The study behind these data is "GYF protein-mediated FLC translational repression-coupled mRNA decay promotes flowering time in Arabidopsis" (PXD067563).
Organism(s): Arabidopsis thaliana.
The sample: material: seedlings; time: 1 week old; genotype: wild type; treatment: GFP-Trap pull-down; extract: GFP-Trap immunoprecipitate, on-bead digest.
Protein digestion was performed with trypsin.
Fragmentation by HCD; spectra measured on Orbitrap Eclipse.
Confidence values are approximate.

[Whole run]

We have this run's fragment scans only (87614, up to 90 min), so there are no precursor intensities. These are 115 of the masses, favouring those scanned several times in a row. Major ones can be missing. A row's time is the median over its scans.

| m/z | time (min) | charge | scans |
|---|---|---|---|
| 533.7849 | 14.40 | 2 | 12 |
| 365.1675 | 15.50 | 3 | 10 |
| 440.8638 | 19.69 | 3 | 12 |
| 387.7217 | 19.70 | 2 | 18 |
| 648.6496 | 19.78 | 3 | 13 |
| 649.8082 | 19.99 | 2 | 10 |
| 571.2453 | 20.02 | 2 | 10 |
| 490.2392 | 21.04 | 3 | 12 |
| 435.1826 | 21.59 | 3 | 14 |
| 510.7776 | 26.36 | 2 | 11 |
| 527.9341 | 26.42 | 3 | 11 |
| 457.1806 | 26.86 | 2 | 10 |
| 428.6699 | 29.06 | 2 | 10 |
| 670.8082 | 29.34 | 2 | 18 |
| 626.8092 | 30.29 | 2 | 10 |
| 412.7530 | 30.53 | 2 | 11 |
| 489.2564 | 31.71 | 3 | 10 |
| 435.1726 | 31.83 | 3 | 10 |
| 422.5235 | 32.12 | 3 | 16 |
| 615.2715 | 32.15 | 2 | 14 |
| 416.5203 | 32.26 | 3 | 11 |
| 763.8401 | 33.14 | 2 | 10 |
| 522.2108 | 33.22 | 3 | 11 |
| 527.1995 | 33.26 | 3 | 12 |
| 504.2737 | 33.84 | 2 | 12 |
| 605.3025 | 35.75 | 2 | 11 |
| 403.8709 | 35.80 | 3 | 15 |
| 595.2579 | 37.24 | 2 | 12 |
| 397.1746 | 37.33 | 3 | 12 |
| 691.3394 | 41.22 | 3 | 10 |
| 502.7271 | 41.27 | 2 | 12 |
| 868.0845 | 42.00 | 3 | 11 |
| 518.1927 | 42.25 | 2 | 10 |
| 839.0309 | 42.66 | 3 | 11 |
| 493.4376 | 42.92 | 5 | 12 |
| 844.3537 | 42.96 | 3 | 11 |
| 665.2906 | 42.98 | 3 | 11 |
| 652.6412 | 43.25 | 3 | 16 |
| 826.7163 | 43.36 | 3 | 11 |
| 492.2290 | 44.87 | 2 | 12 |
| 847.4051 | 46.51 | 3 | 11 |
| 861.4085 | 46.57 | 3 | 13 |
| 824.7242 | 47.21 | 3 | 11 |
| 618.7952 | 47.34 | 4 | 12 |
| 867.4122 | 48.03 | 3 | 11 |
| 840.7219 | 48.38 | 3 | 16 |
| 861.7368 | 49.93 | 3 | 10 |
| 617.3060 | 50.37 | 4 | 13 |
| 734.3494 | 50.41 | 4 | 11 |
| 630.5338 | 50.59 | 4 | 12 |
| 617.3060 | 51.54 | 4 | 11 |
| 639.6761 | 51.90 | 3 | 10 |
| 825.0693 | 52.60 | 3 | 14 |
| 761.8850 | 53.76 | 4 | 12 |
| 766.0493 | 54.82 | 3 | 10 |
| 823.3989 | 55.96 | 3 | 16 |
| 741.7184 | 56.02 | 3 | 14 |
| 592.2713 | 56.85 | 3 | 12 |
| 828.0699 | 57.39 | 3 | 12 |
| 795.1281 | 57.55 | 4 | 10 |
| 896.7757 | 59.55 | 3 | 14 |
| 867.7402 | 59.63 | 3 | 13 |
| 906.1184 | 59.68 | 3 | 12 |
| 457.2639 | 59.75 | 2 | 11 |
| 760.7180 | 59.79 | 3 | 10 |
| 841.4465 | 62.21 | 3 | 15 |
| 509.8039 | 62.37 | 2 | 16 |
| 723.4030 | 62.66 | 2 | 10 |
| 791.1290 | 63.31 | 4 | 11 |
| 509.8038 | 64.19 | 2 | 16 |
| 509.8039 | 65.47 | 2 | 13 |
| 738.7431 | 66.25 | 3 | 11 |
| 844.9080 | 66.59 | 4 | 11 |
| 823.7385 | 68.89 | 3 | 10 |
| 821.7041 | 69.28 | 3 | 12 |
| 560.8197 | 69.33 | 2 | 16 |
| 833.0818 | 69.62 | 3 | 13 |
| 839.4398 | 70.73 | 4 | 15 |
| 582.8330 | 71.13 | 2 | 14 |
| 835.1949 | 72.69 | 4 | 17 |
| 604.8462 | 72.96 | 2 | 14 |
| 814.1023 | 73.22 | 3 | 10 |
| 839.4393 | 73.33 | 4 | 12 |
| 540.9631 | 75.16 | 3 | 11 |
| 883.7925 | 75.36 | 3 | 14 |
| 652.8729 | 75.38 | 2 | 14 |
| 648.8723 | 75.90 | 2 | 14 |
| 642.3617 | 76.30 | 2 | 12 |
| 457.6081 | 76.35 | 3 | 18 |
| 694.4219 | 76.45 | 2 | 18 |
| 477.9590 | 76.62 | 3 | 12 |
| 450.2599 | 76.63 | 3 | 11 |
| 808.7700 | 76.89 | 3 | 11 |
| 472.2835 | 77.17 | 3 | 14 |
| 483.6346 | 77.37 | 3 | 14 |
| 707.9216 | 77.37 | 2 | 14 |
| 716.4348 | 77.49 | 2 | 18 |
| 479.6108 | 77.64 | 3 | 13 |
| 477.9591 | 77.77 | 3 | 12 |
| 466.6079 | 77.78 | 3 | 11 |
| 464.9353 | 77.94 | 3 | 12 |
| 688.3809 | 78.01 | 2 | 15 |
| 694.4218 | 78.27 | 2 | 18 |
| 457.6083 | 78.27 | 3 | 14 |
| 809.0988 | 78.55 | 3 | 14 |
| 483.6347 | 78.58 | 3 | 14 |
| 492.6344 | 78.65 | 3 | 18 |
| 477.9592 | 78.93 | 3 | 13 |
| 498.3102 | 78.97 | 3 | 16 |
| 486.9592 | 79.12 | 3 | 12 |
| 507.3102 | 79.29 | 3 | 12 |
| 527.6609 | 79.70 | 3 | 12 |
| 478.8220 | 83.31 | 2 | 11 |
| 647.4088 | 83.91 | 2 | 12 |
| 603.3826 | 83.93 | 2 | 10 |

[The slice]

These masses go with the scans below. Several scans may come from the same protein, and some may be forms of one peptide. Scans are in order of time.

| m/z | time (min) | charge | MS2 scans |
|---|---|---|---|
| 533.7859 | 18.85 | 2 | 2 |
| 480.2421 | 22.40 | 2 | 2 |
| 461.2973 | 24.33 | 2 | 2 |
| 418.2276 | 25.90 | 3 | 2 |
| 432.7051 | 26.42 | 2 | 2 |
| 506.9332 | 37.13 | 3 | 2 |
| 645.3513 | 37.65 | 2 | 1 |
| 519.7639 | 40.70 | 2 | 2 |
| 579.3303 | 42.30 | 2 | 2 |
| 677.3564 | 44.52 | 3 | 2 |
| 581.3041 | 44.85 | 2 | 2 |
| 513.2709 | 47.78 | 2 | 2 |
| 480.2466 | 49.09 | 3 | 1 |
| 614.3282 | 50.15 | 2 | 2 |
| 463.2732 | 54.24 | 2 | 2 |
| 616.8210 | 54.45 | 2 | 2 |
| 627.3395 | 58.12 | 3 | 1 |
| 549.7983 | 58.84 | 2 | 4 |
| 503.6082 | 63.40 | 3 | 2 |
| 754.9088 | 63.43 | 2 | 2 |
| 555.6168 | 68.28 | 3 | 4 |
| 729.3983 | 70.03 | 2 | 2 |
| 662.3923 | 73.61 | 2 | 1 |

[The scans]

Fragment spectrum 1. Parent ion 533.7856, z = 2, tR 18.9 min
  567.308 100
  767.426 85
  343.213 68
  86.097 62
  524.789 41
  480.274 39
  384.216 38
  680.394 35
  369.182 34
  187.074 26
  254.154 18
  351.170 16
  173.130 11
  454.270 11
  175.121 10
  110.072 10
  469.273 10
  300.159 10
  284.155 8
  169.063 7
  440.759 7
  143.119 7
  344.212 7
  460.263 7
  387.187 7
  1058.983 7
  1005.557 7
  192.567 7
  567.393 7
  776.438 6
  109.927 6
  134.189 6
Best hit: EGISISHPAR
How sure: high
Source protein: Magnesium-chelatase subunit ChlI-1, chloroplastic (CHLI1, P16127) (or a close relative)
Interpreted peaks: imm. L/I at 86.097 | imm. H at 110.072 | b(2)-H2O at 169.063 | y(1) at 175.121 | b(2) at 187.074 | y(5)++ at 284.155 | b(3) at 300.159 | y(3) at 343.213 | b(4)-H2O at 369.182 | y(7)++ at 384.216 | b(4) at 387.187 | y(8)++ at 440.759 | y(9)-H2O++ at 460.263 | y(9)++ at 469.273 | y(4) at 480.274 | precursor-H2O++ at 524.789 | y(5) at 567.308 | y(6) at 680.394 | y(7) at 767.426

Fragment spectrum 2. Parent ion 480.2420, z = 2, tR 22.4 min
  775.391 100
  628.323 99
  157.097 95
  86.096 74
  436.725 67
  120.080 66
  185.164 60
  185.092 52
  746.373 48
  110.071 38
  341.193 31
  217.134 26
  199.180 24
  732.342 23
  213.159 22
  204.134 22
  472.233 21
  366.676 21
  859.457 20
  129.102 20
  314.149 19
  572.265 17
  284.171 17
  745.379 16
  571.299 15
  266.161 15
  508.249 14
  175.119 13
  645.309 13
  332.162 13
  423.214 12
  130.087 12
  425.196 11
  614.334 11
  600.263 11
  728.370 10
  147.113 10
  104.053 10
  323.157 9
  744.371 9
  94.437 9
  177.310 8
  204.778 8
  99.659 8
Best hit: SPFGVMHGK
How sure: high
Source protein: Anthranilate synthase beta subunit 1, chloroplastic (ASB1, Q42565) (or a close relative)
Interpreted peaks: imm. M at 104.053 | imm. H at 110.071 | imm. F at 120.080 | y(1)-H2O at 129.102 | y(1)-NH3 at 130.087 | y(1) at 147.113 | a(2) at 157.097 | b(2) at 185.092 | y(2) at 204.134 | b(3)-H2O at 314.149 | b(3) at 332.162 | y(3) at 341.193 | int. GVMH at 425.196 | y(8)++ at 436.725 | y(4) at 472.233 | y(5) at 571.299 | y(6) at 628.323 | y(7) at 775.391

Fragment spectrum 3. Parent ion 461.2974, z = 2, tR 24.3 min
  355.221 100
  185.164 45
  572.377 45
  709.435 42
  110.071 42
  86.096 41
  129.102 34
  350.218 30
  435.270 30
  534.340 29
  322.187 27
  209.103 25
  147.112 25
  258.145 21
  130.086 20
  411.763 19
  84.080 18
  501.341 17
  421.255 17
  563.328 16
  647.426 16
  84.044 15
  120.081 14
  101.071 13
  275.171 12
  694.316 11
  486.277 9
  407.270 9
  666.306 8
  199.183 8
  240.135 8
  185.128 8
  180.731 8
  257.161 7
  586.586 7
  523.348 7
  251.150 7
Best hit: VLHALLQK
How sure: high
Source protein: Uroporphyrinogen decarboxylase 2, chloroplastic (HEME2, O22886)
Interpreted peaks: imm. Q-NH3 at 84.044 | imm. K-NH3 at 84.080 | imm. L/I at 86.096 | imm. Q at 101.071 | imm. H at 110.071 | y(1)-H2O at 129.102 | y(1)-NH3 at 130.086 | y(1) at 147.112 | int. AL at 185.128 | a(2) at 185.164 | int. HA at 209.103 | int. LH at 251.150 | y(2)-H2O at 257.161 | y(2)-NH3 at 258.145 | y(2) at 275.171 | int. LHA at 322.187 | b(3) at 350.218 | y(6)++ at 355.221 | y(7)++ at 411.763 | b(4) at 421.255 | int. LHAL at 435.270 | y(4) at 501.341 | b(5) at 534.340 | y(5) at 572.377 | b(6) at 647.426 | y(6) at 709.435

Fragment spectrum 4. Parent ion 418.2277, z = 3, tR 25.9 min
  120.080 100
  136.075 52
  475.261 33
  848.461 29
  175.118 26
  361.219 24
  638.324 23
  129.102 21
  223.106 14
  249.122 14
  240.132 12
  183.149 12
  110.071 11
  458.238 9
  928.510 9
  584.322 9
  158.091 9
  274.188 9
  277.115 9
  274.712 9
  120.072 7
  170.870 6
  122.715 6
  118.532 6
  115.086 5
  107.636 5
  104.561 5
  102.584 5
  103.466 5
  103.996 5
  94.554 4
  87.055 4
Best hit: FEKPIYNSVR
How sure: high
Source protein: Methionine aminopeptidase 2B (MAP2B, Q56Y85)
Interpreted peaks: imm. N at 87.055 | imm. F at 120.080 | imm. Y at 136.075 | y(1)-NH3 at 158.091 | y(1) at 175.118 | a(2) at 249.122 | y(2) at 274.188 | b(2) at 277.115 | y(3) at 361.219 | y(4)-NH3 at 458.238 | y(4) at 475.261 | y(5) at 638.324 | y(7) at 848.461

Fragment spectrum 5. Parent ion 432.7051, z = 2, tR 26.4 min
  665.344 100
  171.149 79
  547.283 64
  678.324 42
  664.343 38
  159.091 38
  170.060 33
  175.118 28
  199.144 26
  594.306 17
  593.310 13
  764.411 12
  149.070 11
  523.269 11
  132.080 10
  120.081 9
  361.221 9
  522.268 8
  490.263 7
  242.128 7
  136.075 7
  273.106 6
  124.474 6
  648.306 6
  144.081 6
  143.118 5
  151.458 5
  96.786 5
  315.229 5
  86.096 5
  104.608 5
Best hit: WMGESVR
How sure: high
Source protein: Protein arginine N-methyltransferase 1.5 (PMRT15, Q8GWT4)
Interpreted peaks: imm. W at 159.091 | y(1) at 175.118 | y(3) at 361.221 | y(4) at 490.263 | y(5) at 547.283 | y(6) at 678.324

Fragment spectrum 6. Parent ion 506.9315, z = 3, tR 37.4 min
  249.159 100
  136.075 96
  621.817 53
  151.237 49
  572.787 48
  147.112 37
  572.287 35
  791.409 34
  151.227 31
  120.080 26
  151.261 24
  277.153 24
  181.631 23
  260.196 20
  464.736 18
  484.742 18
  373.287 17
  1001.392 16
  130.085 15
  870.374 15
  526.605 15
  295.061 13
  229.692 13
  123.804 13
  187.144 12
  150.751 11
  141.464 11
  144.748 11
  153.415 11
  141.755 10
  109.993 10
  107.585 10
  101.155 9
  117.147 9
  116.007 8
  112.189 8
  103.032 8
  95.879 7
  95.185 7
Best hit: LYVSAGHSESDLLK
How sure: high
Source protein: Long chain base biosynthesis protein 1 (LCB1, Q94IB8)
Interpreted peaks: y(1)-NH3 at 130.085 | imm. Y at 136.075 | y(1) at 147.112 | y(3)++ at 187.144 | a(2) at 249.159 | y(2) at 260.196 | b(2) at 277.153 | y(3) at 373.287 | y(8)++ at 464.736 | y(9)-NH3++ at 484.742 | y(11)++ at 572.287 | y(11)++ isotope at 572.787 | y(12)++ at 621.817 | y(7) at 791.409

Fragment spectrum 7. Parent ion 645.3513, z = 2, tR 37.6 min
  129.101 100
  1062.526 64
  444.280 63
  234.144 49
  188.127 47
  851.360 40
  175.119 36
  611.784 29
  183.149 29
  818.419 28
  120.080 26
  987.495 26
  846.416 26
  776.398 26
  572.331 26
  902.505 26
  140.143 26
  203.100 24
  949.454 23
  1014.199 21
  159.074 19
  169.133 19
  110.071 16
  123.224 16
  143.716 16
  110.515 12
Best hit: KVLMDMGAPISK
How sure: high
Source protein: Glutamate--glyoxylate aminotransferase 2 (GGAT2, Q9S7E9)
Interpreted peaks: y(1)-H2O at 129.101 | y(2) at 234.144 | y(4) at 444.280 | y(6) at 572.331 | a(8) at 818.419 | b(8) at 846.416 | y(9) at 949.454 | y(10) at 1062.526

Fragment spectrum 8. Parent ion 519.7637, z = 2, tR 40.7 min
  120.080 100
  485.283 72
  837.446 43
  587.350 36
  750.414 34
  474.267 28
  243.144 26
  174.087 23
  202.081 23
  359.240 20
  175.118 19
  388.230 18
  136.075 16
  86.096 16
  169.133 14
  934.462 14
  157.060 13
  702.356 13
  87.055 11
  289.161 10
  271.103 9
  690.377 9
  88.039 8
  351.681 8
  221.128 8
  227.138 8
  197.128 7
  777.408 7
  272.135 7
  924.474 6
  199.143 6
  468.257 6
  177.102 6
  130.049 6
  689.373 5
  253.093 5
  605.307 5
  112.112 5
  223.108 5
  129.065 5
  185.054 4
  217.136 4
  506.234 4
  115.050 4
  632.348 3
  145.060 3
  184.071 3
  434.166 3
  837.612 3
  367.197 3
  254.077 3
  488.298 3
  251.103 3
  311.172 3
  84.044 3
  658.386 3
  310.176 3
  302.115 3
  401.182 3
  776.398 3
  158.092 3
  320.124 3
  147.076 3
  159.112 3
Best hit: NSSYLDALR
How sure: high
Source protein: Flavonol 7-O-rhamnosyltransferase (UGT89C1, Q9LNE6)
Interpreted peaks: imm. L/I at 86.096 | a(1) at 87.055 | imm. D at 88.039 | imm. Y at 136.075 | y(1)-NH3 at 158.092 | a(2) at 174.087 | y(1) at 175.118 | b(2)-H2O at 184.071 | b(2)-NH3 at 185.054 | b(2) at 202.081 | b(3)-H2O at 271.103 | y(3) at 359.240 | y(6)-NH3++ at 367.197 | b(4)-H2O at 434.166 | y(4) at 474.267 | y(5) at 587.350 | y(6) at 750.414 | y(7) at 837.446 | y(8) at 924.474

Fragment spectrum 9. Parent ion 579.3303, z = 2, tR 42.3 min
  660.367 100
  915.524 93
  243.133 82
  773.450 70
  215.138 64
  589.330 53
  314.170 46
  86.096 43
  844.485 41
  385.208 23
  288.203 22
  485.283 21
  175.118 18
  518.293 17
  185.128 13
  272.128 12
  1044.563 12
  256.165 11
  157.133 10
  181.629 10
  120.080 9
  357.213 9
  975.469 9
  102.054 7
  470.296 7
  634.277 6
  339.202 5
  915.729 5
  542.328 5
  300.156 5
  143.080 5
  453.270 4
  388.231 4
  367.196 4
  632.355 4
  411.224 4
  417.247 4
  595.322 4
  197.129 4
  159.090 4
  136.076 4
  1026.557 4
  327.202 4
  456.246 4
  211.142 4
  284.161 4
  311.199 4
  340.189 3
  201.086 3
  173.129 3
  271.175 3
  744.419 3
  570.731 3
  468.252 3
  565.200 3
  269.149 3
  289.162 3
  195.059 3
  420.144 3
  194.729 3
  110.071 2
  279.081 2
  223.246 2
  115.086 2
Best hit: LEAALAATEIR
How sure: high
Source protein: hypothetical protein (AN1_LOCUS9423, A0A5S9X2M9)
Interpreted peaks: imm. L/I at 86.096 | imm. E at 102.054 | int. AA-CO at 115.086 | int. AA at 143.080 | int. AL-CO at 157.133 | y(1) at 175.118 | int. AL at 185.128 | int. EA at 201.086 | a(2) at 215.138 | b(2) at 243.133 | int. AAL at 256.165 | y(2)-NH3 at 271.175 | y(2) at 288.203 | b(3) at 314.170 | int. AALA at 327.202 | a(4) at 357.213 | b(4)-H2O at 367.196 | b(4) at 385.208 | y(3) at 417.247 | y(4) at 518.293 | y(5) at 589.330 | y(6) at 660.367 | y(7) at 773.450 | y(8) at 844.485 | y(9) at 915.524 | y(10)-H2O at 1026.557 | y(10) at 1044.563

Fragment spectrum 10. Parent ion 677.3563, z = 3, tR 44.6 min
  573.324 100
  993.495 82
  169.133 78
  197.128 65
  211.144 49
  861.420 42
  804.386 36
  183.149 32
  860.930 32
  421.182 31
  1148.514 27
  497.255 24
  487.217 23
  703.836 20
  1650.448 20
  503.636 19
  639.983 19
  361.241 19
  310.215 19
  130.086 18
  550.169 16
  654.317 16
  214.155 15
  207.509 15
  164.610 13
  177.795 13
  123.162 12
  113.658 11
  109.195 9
Best hit: IPVISNVDAQPHADPDTIK
How sure: fairly high
Source protein: hypothetical protein (AN1_LOCUS9423, A0A5S9X2M9)
Interpreted peaks: y(1)-NH3 at 130.086 | int. PV-CO at 169.133 | a(2) at 183.149 | int. PV at 197.128 | b(2) at 211.144 | b(3) at 310.215 | y(3) at 361.241 | int. PHAD at 421.182 | y(9)++ at 497.255 | y(5) at 573.324 | y(12)++ at 654.317 | y(15)++ at 804.386 | y(16)++ at 860.930 | y(9) at 993.495

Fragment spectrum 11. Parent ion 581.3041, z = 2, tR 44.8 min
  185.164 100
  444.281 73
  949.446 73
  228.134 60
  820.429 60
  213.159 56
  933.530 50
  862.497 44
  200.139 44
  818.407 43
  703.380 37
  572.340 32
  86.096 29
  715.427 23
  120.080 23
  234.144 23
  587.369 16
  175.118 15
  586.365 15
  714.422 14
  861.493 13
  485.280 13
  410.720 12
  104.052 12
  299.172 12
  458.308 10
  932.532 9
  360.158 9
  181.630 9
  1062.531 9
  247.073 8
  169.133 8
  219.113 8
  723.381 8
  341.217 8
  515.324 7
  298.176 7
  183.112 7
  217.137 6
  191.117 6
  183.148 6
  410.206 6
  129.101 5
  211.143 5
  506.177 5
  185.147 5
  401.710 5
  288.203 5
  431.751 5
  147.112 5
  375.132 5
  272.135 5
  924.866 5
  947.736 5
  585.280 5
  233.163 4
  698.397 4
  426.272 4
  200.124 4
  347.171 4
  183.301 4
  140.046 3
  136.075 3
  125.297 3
Compared with scan 7, the neutral mass is about 128.09 Da lighter. The peaks in common include scan 7's y(2), y(4), y(6), y(9) and y(10).
Best hit: VLMDMGAPISK
How sure: high
Source protein: Glutamate--glyoxylate aminotransferase 2 (GGAT2, Q9S7E9)
Interpreted peaks: imm. L/I at 86.096 | imm. M at 104.052 | y(1)-H2O at 129.101 | y(1) at 147.112 | int. PI-CO at 183.148 | a(2) at 185.164 | int. PI at 211.143 | b(2) at 213.159 | y(2) at 234.144 | int. MD at 247.073 | int. PIS at 298.176 | int. LMD at 360.158 | int. DMGA at 375.132 | y(4)-H2O at 426.272 | y(4) at 444.281 | y(6) at 572.340 | y(7) at 703.380 | y(8) at 818.407 | y(9) at 949.446 | y(10) at 1062.531
Probable second peptide in the scan: AGVAFQQGLIR [z=2] - y(1) at 175.118 | b(3) at 228.134 | y(2) at 288.203 | b(4) at 299.172 | y(4) at 458.308 | y(5) at 586.365 | y(6) at 714.422 | y(7) at 861.493 | y(8) at 932.532

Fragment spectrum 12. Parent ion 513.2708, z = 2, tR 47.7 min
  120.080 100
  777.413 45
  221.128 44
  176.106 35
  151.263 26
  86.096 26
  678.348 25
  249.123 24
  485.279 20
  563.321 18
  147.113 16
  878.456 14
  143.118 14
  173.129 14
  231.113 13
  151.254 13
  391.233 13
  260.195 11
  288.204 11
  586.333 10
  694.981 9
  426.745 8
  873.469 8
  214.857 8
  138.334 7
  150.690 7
Best hit: FTVDTAMLK
How sure: high
Source protein: Ribonucleoside-diphosphate reductase large subunit (RNR1, Q9SJ20)
Interpreted peaks: imm. L/I at 86.096 | imm. F at 120.080 | y(1) at 147.113 | a(2) at 221.128 | b(2)-H2O at 231.113 | b(2) at 249.123 | y(2) at 260.195 | y(3) at 391.233 | y(5) at 563.321 | y(6) at 678.348 | y(7) at 777.413 | y(8) at 878.456

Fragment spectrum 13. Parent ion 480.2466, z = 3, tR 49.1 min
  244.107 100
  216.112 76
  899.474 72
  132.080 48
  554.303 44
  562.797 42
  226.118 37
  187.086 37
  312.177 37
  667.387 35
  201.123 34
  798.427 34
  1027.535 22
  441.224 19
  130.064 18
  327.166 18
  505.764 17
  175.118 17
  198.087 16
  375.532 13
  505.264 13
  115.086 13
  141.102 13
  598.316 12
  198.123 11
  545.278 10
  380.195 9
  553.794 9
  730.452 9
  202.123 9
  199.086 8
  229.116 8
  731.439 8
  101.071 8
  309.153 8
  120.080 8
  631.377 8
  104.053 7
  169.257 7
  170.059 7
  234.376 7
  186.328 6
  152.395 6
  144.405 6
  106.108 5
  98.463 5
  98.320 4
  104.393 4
Best hit: GWAPQTMILEHR
How sure: high
Source protein: Flavonol 7-O-rhamnosyltransferase (UGT89C1, Q9LNE6)
Interpreted peaks: imm. Q at 101.071 | imm. M at 104.053 | y(1) at 175.118 | int. PQ-CO at 198.123 | a(2) at 216.112 | int. PQ at 226.118 | b(2) at 244.107 | int. PQT-H2O at 309.153 | y(2) at 312.177 | int. PQT at 327.166 | y(9)+++ at 375.532 | int. LEH at 380.195 | y(3) at 441.224 | y(8)-H2O++ at 505.264 | y(9)-H2O++ at 553.794 | y(4) at 554.303 | y(9)++ at 562.797 | y(10)++ at 598.316 | y(5) at 667.387 | y(6) at 798.427 | y(7) at 899.474 | y(8) at 1027.535

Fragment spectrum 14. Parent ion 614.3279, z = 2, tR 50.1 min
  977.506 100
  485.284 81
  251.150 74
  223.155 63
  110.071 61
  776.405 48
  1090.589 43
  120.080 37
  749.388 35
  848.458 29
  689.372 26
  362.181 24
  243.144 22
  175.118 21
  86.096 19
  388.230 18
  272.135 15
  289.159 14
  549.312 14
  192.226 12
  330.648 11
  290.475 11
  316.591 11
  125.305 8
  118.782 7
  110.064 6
Best hit: HLEVAEFLGGR
How sure: high
Source protein: Damage-control phosphatase At2g17340 (At2g17340, Q949P3)
Interpreted peaks: imm. L/I at 86.096 | imm. H at 110.071 | imm. F at 120.080 | y(1) at 175.118 | a(2) at 223.155 | b(2) at 251.150 | y(3)-NH3 at 272.135 | y(3) at 289.159 | b(3)-H2O at 362.181 | y(5) at 549.312 | y(7) at 749.388 | y(8) at 848.458 | y(9) at 977.506 | y(10) at 1090.589

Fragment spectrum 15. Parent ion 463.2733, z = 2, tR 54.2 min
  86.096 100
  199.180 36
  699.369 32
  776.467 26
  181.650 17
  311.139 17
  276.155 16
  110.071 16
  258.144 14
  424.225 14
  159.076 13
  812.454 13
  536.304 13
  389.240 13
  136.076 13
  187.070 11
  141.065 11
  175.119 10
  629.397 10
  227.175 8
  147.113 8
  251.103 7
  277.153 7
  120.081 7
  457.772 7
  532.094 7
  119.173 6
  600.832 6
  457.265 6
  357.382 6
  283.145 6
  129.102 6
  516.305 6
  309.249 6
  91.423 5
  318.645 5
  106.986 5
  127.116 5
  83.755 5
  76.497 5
Best hit: ILYFLEK
How sure: high
Source protein: Shewanella-like protein phosphatase 2 (SLP2, Q944L7)
Interpreted peaks: imm. L/I at 86.096 | imm. F at 120.081 | y(1)-H2O at 129.102 | imm. Y at 136.076 | y(1) at 147.113 | a(2) at 199.180 | b(2) at 227.175 | y(2)-H2O at 258.144 | y(2) at 276.155 | int. LY at 277.153 | int. YF-CO at 283.145 | int. YF at 311.139 | y(3) at 389.240 | int. LYF at 424.225 | y(4) at 536.304 | y(5) at 699.369 | y(6) at 812.454

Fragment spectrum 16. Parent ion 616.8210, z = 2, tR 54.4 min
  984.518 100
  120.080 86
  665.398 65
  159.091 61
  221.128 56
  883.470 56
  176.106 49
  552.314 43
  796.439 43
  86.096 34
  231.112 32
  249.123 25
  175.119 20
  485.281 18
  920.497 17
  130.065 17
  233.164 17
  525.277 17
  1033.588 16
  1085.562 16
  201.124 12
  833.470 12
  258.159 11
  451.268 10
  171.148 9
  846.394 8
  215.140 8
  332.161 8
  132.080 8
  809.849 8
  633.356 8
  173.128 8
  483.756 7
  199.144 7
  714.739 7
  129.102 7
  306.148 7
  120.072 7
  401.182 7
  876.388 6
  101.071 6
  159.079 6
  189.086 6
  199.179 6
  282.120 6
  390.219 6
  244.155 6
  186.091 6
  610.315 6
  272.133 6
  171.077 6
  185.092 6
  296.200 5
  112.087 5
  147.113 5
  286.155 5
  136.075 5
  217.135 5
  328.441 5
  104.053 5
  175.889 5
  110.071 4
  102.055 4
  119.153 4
Best hit: FTTSMITYIR
How sure: high
Source protein: Uroporphyrinogen decarboxylase 2, chloroplastic (HEME2, O22886)
Interpreted peaks: imm. L/I at 86.096 | imm. M at 104.053 | imm. R-NH3 at 112.087 | imm. F at 120.080 | imm. Y at 136.075 | int. TS-H2O at 171.077 | y(1) at 175.119 | int. TS at 189.086 | int. IT at 215.140 | a(2) at 221.128 | b(2)-H2O at 231.112 | b(2) at 249.123 | b(3)-H2O at 332.161 | y(3) at 451.268 | y(8)-H2O++ at 483.756 | y(4) at 552.314 | y(5) at 665.398 | y(6) at 796.439 | y(7) at 883.470 | y(8) at 984.518 | y(9) at 1085.562

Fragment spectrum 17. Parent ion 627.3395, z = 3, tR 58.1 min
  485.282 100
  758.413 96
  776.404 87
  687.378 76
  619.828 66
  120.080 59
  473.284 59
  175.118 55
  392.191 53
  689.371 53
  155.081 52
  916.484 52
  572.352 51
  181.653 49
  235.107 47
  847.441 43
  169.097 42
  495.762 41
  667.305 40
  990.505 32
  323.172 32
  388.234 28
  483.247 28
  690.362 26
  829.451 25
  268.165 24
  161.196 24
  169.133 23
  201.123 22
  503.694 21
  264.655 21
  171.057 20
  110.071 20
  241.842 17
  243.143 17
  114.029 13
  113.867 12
Best hit: GPIIFNPPQSAADVAQVR
How sure: high
Source protein: Uroporphyrinogen decarboxylase 2, chloroplastic (HEME2, O22886)
Interpreted peaks: imm. F at 120.080 | b(2) at 155.081 | y(1) at 175.118 | b(3) at 268.165 | int. PPQ at 323.172 | y(4) at 473.284 | y(5) at 572.352 | y(12)++ at 619.828 | y(6) at 687.378 | y(7) at 758.413 | y(8) at 829.451 | y(9) at 916.484

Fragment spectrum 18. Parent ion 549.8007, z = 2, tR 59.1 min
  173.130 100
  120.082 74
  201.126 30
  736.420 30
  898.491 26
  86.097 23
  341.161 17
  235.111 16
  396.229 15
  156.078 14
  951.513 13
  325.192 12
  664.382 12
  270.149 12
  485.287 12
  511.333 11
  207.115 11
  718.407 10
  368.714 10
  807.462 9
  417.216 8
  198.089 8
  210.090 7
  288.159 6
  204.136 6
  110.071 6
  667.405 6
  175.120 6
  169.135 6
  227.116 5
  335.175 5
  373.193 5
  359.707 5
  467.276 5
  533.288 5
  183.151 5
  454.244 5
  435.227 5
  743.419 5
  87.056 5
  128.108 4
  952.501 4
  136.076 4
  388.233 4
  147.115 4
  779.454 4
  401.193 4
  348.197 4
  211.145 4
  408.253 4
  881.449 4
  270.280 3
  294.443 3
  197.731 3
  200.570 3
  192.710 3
Best hit: SISFLPINAH
How sure: high
Source protein: Flavonol 7-O-rhamnosyltransferase (UGT89C1, Q9LNE6)
Interpreted peaks: imm. L/I at 86.097 | imm. N at 87.056 | imm. H at 110.071 | imm. F at 120.082 | y(1) at 156.078 | a(2) at 173.130 | int. LP-CO at 183.151 | b(2) at 201.126 | int. SF-CO at 207.115 | int. LP at 211.145 | y(2) at 227.116 | int. SF at 235.111 | b(3)-H2O at 270.149 | b(3) at 288.159 | int. PIN at 325.192 | y(3) at 341.161 | int. ISF at 348.197 | int. PINA at 396.229 | b(4)-H2O at 417.216 | b(4) at 435.227 | y(4) at 454.244 | y(6) at 664.382 | y(8)-NH3 at 881.449 | y(8) at 898.491

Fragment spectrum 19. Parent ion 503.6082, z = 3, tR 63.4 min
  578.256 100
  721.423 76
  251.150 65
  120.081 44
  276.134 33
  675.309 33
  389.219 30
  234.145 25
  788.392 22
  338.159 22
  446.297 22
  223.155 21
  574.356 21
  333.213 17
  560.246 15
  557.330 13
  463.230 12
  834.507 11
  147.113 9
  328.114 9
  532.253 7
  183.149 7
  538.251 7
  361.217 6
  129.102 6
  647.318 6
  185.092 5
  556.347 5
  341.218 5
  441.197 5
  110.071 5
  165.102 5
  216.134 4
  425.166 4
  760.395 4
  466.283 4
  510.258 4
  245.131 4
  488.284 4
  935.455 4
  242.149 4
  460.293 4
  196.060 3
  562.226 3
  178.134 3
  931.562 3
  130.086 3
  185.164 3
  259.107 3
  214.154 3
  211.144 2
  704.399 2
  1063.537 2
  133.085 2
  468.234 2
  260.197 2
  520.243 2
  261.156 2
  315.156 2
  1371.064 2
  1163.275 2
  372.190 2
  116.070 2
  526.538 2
Best hit: HLPDDPLFQLVSK
How sure: high
Source protein: Citrate synthase 4, mitochondrial (CSY4, P20115) (or a close relative)
Interpreted peaks: imm. H at 110.071 | imm. F at 120.081 | y(1)-H2O at 129.102 | y(1)-NH3 at 130.086 | y(1) at 147.113 | int. LP-CO at 183.149 | int. LP at 211.144 | int. QL-CO at 214.154 | y(2)-H2O at 216.134 | a(2) at 223.155 | y(2) at 234.145 | int. QL at 242.149 | b(2) at 251.150 | int. FQ at 276.134 | int. PDD at 328.114 | y(3) at 333.213 | b(6)++ at 338.159 | int. QLV at 341.218 | y(6)++ at 361.217 | int. LFQ at 389.219 | int. PDDP at 425.166 | int. LPDD at 441.197 | y(4) at 446.297 | b(4) at 463.230 | y(8)++ at 466.283 | b(8)++ at 468.234 | int. FQLV at 488.284 | int. PDDPL at 538.251 | y(5)-H2O at 556.347 | y(5)-NH3 at 557.330 | b(5)-H2O at 560.246 | y(5) at 574.356 | b(5) at 578.256 | a(6) at 647.318 | b(6) at 675.309 | y(6)-NH3 at 704.399 | y(6) at 721.423 | a(7) at 760.395 | b(7) at 788.392 | y(7) at 834.507 | y(8) at 931.562 | b(8) at 935.455

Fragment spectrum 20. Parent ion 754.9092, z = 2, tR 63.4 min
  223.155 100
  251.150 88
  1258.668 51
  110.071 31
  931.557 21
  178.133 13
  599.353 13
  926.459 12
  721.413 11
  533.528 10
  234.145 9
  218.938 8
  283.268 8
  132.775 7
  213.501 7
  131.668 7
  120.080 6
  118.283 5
Same neutral mass as scan 19, at another charge and at about the same time. Shared peaks include scan 19's b(2), y(2), y(6) and y(8).
Best hit: HLPDDPLFQLVSK
How sure: fairly high
Source protein: Citrate synthase 4, mitochondrial (CSY4, P20115) (or a close relative)
Interpreted peaks: imm. H at 110.071 | imm. F at 120.080 | a(2) at 223.155 | y(2) at 234.145 | b(2) at 251.150 | int. PLFQL at 599.353 | y(6) at 721.413 | y(8) at 931.557 | y(11) at 1258.668

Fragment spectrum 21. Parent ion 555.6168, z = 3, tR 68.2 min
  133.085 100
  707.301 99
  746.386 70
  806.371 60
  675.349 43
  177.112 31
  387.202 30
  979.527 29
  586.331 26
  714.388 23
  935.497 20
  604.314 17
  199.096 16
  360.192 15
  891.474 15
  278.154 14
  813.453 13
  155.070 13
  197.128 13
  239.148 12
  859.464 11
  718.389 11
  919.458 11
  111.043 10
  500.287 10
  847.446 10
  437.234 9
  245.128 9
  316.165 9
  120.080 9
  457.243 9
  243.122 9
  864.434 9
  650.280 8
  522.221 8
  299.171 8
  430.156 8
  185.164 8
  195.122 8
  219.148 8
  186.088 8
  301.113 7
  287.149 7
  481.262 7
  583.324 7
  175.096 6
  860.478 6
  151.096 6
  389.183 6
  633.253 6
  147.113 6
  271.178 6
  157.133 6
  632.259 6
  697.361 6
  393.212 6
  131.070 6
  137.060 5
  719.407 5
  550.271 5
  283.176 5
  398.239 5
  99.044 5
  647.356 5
Best hit: PVYPFAAIVGQDEMK
How sure: high
Source protein: Magnesium-chelatase subunit ChlI-1, chloroplastic (CHLI1, P16127) (or a close relative)
Interpreted peaks: imm. F at 120.080 | y(1) at 147.113 | int. GQ at 186.088 | b(2) at 197.128 | int. PF at 245.128 | y(2) at 278.154 | int. GQD at 301.113 | int. PFA at 316.165 | b(3) at 360.192 | int. PFAA at 387.202 | y(3)-H2O at 389.183 | int. IVGQ at 398.239 | int. GQDE at 430.156 | b(4) at 457.243 | int. PFAAI at 500.287 | y(4) at 522.221 | b(5) at 604.314 | y(5)-NH3 at 633.253 | a(6) at 647.356 | y(5) at 650.280 | b(6) at 675.349 | y(6) at 707.301 | a(7) at 718.389 | b(7) at 746.386 | y(7) at 806.371 | b(8) at 859.464 | y(8) at 919.458

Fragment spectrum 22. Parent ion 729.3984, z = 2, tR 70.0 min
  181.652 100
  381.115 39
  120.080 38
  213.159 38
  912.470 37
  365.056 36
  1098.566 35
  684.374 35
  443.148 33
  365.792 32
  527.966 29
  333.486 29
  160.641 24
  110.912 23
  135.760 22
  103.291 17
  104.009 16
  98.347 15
Best hit: IVFWDLGGQPGLR
How sure: fairly high
Source protein: GTP-binding protein-like (Q8LE31)
Interpreted peaks: imm. F at 120.080 | b(2) at 213.159 | y(7) at 684.374 | y(10) at 1098.566

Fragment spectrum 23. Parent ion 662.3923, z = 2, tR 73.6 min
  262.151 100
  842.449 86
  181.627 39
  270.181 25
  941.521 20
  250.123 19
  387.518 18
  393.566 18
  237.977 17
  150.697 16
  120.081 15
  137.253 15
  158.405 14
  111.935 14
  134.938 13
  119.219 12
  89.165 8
Best hit: GVLLVPVVWGER
How sure: fairly high
Source protein: Protein LOW PSII ACCUMULATION 1, chloroplastic (LPA1, Q9SRY4)
Interpreted peaks: b(3) at 270.181 | y(7) at 842.449 | y(8) at 941.521

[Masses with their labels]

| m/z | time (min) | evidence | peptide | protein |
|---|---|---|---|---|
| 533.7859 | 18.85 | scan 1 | EGISISHPAR | CHLI1 (or a close relative) |
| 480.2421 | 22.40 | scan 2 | SPFGVMHGK | ASB1 (or a close relative) |
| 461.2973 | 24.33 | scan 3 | VLHALLQK | HEME2 |
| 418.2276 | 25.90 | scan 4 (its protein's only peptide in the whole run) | FEKPIYNSVR | MAP2B (rests on one peptide) |
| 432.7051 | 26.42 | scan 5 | WMGESVR | PMRT15 |
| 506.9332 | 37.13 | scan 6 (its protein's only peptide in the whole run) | LYVSAGHSESDLLK | LCB1 (rests on one peptide) |
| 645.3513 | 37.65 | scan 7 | KVLMDMGAPISK | GGAT2 |
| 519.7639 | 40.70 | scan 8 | NSSYLDALR | UGT89C1 |
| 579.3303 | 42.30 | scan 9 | LEAALAATEIR | hypothetical protein (A0A5S9X2M9) |
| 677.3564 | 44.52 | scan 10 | IPVISNVDAQPHADPDTIK | hypothetical protein (A0A5S9X2M9) |
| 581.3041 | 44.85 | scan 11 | VLMDMGAPISK | GGAT2 |
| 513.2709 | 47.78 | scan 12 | FTVDTAMLK | RNR1 |
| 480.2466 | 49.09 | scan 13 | GWAPQTMILEHR | UGT89C1 |
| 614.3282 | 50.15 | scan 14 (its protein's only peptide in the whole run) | HLEVAEFLGGR | At2g17340 (rests on one peptide) |
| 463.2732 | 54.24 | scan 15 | ILYFLEK | SLP2 |
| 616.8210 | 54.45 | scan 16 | FTTSMITYIR | HEME2 |
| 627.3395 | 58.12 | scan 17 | GPIIFNPPQSAADVAQVR | HEME2 |
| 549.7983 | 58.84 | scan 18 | SISFLPINAH | UGT89C1 |
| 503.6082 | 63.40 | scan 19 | HLPDDPLFQLVSK | CSY4 (or a close relative) |
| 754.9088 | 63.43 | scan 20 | HLPDDPLFQLVSK | CSY4 (or a close relative) |
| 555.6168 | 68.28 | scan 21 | PVYPFAAIVGQDEMK | CHLI1 (or a close relative) |
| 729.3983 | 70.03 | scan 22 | IVFWDLGGQPGLR | GTP-binding protein-like (Q8LE31) |
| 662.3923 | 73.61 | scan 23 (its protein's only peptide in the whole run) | GVLLVPVVWGER | LPA1 (rests on one peptide) |

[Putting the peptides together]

- Scans 1 and 21: 2 peptides of Magnesium-chelatase subunit ChlI-1, chloroplastic (CHLI1, P16127). These scans cover residues 86-100 and 252-261 of its 424 residues. Each could also come from a close relative.
- Scans 3, 16 and 17: 3 peptides of Uroporphyrinogen decarboxylase 2, chloroplastic (HEME2, O22886). These scans cover residues 143-160 and 224-241 of its 394 residues.
- Scans 7 and 11: 2 peptides of Glutamate--glyoxylate aminotransferase 2 (GGAT2, Q9S7E9). These scans cover residues 268-279 of its 481 residues.
- Scans 8, 13 and 18: 3 peptides of Flavonol 7-O-rhamnosyltransferase (UGT89C1, Q9LNE6). These scans cover residues 47-55, 142-151 and 313-324 of its 435 residues.
- Scans 9 and 10: 2 peptides of hypothetical protein (AN1_LOCUS9423, A0A5S9X2M9). These scans cover residues 306-316 and 320-338 of its 393 residues.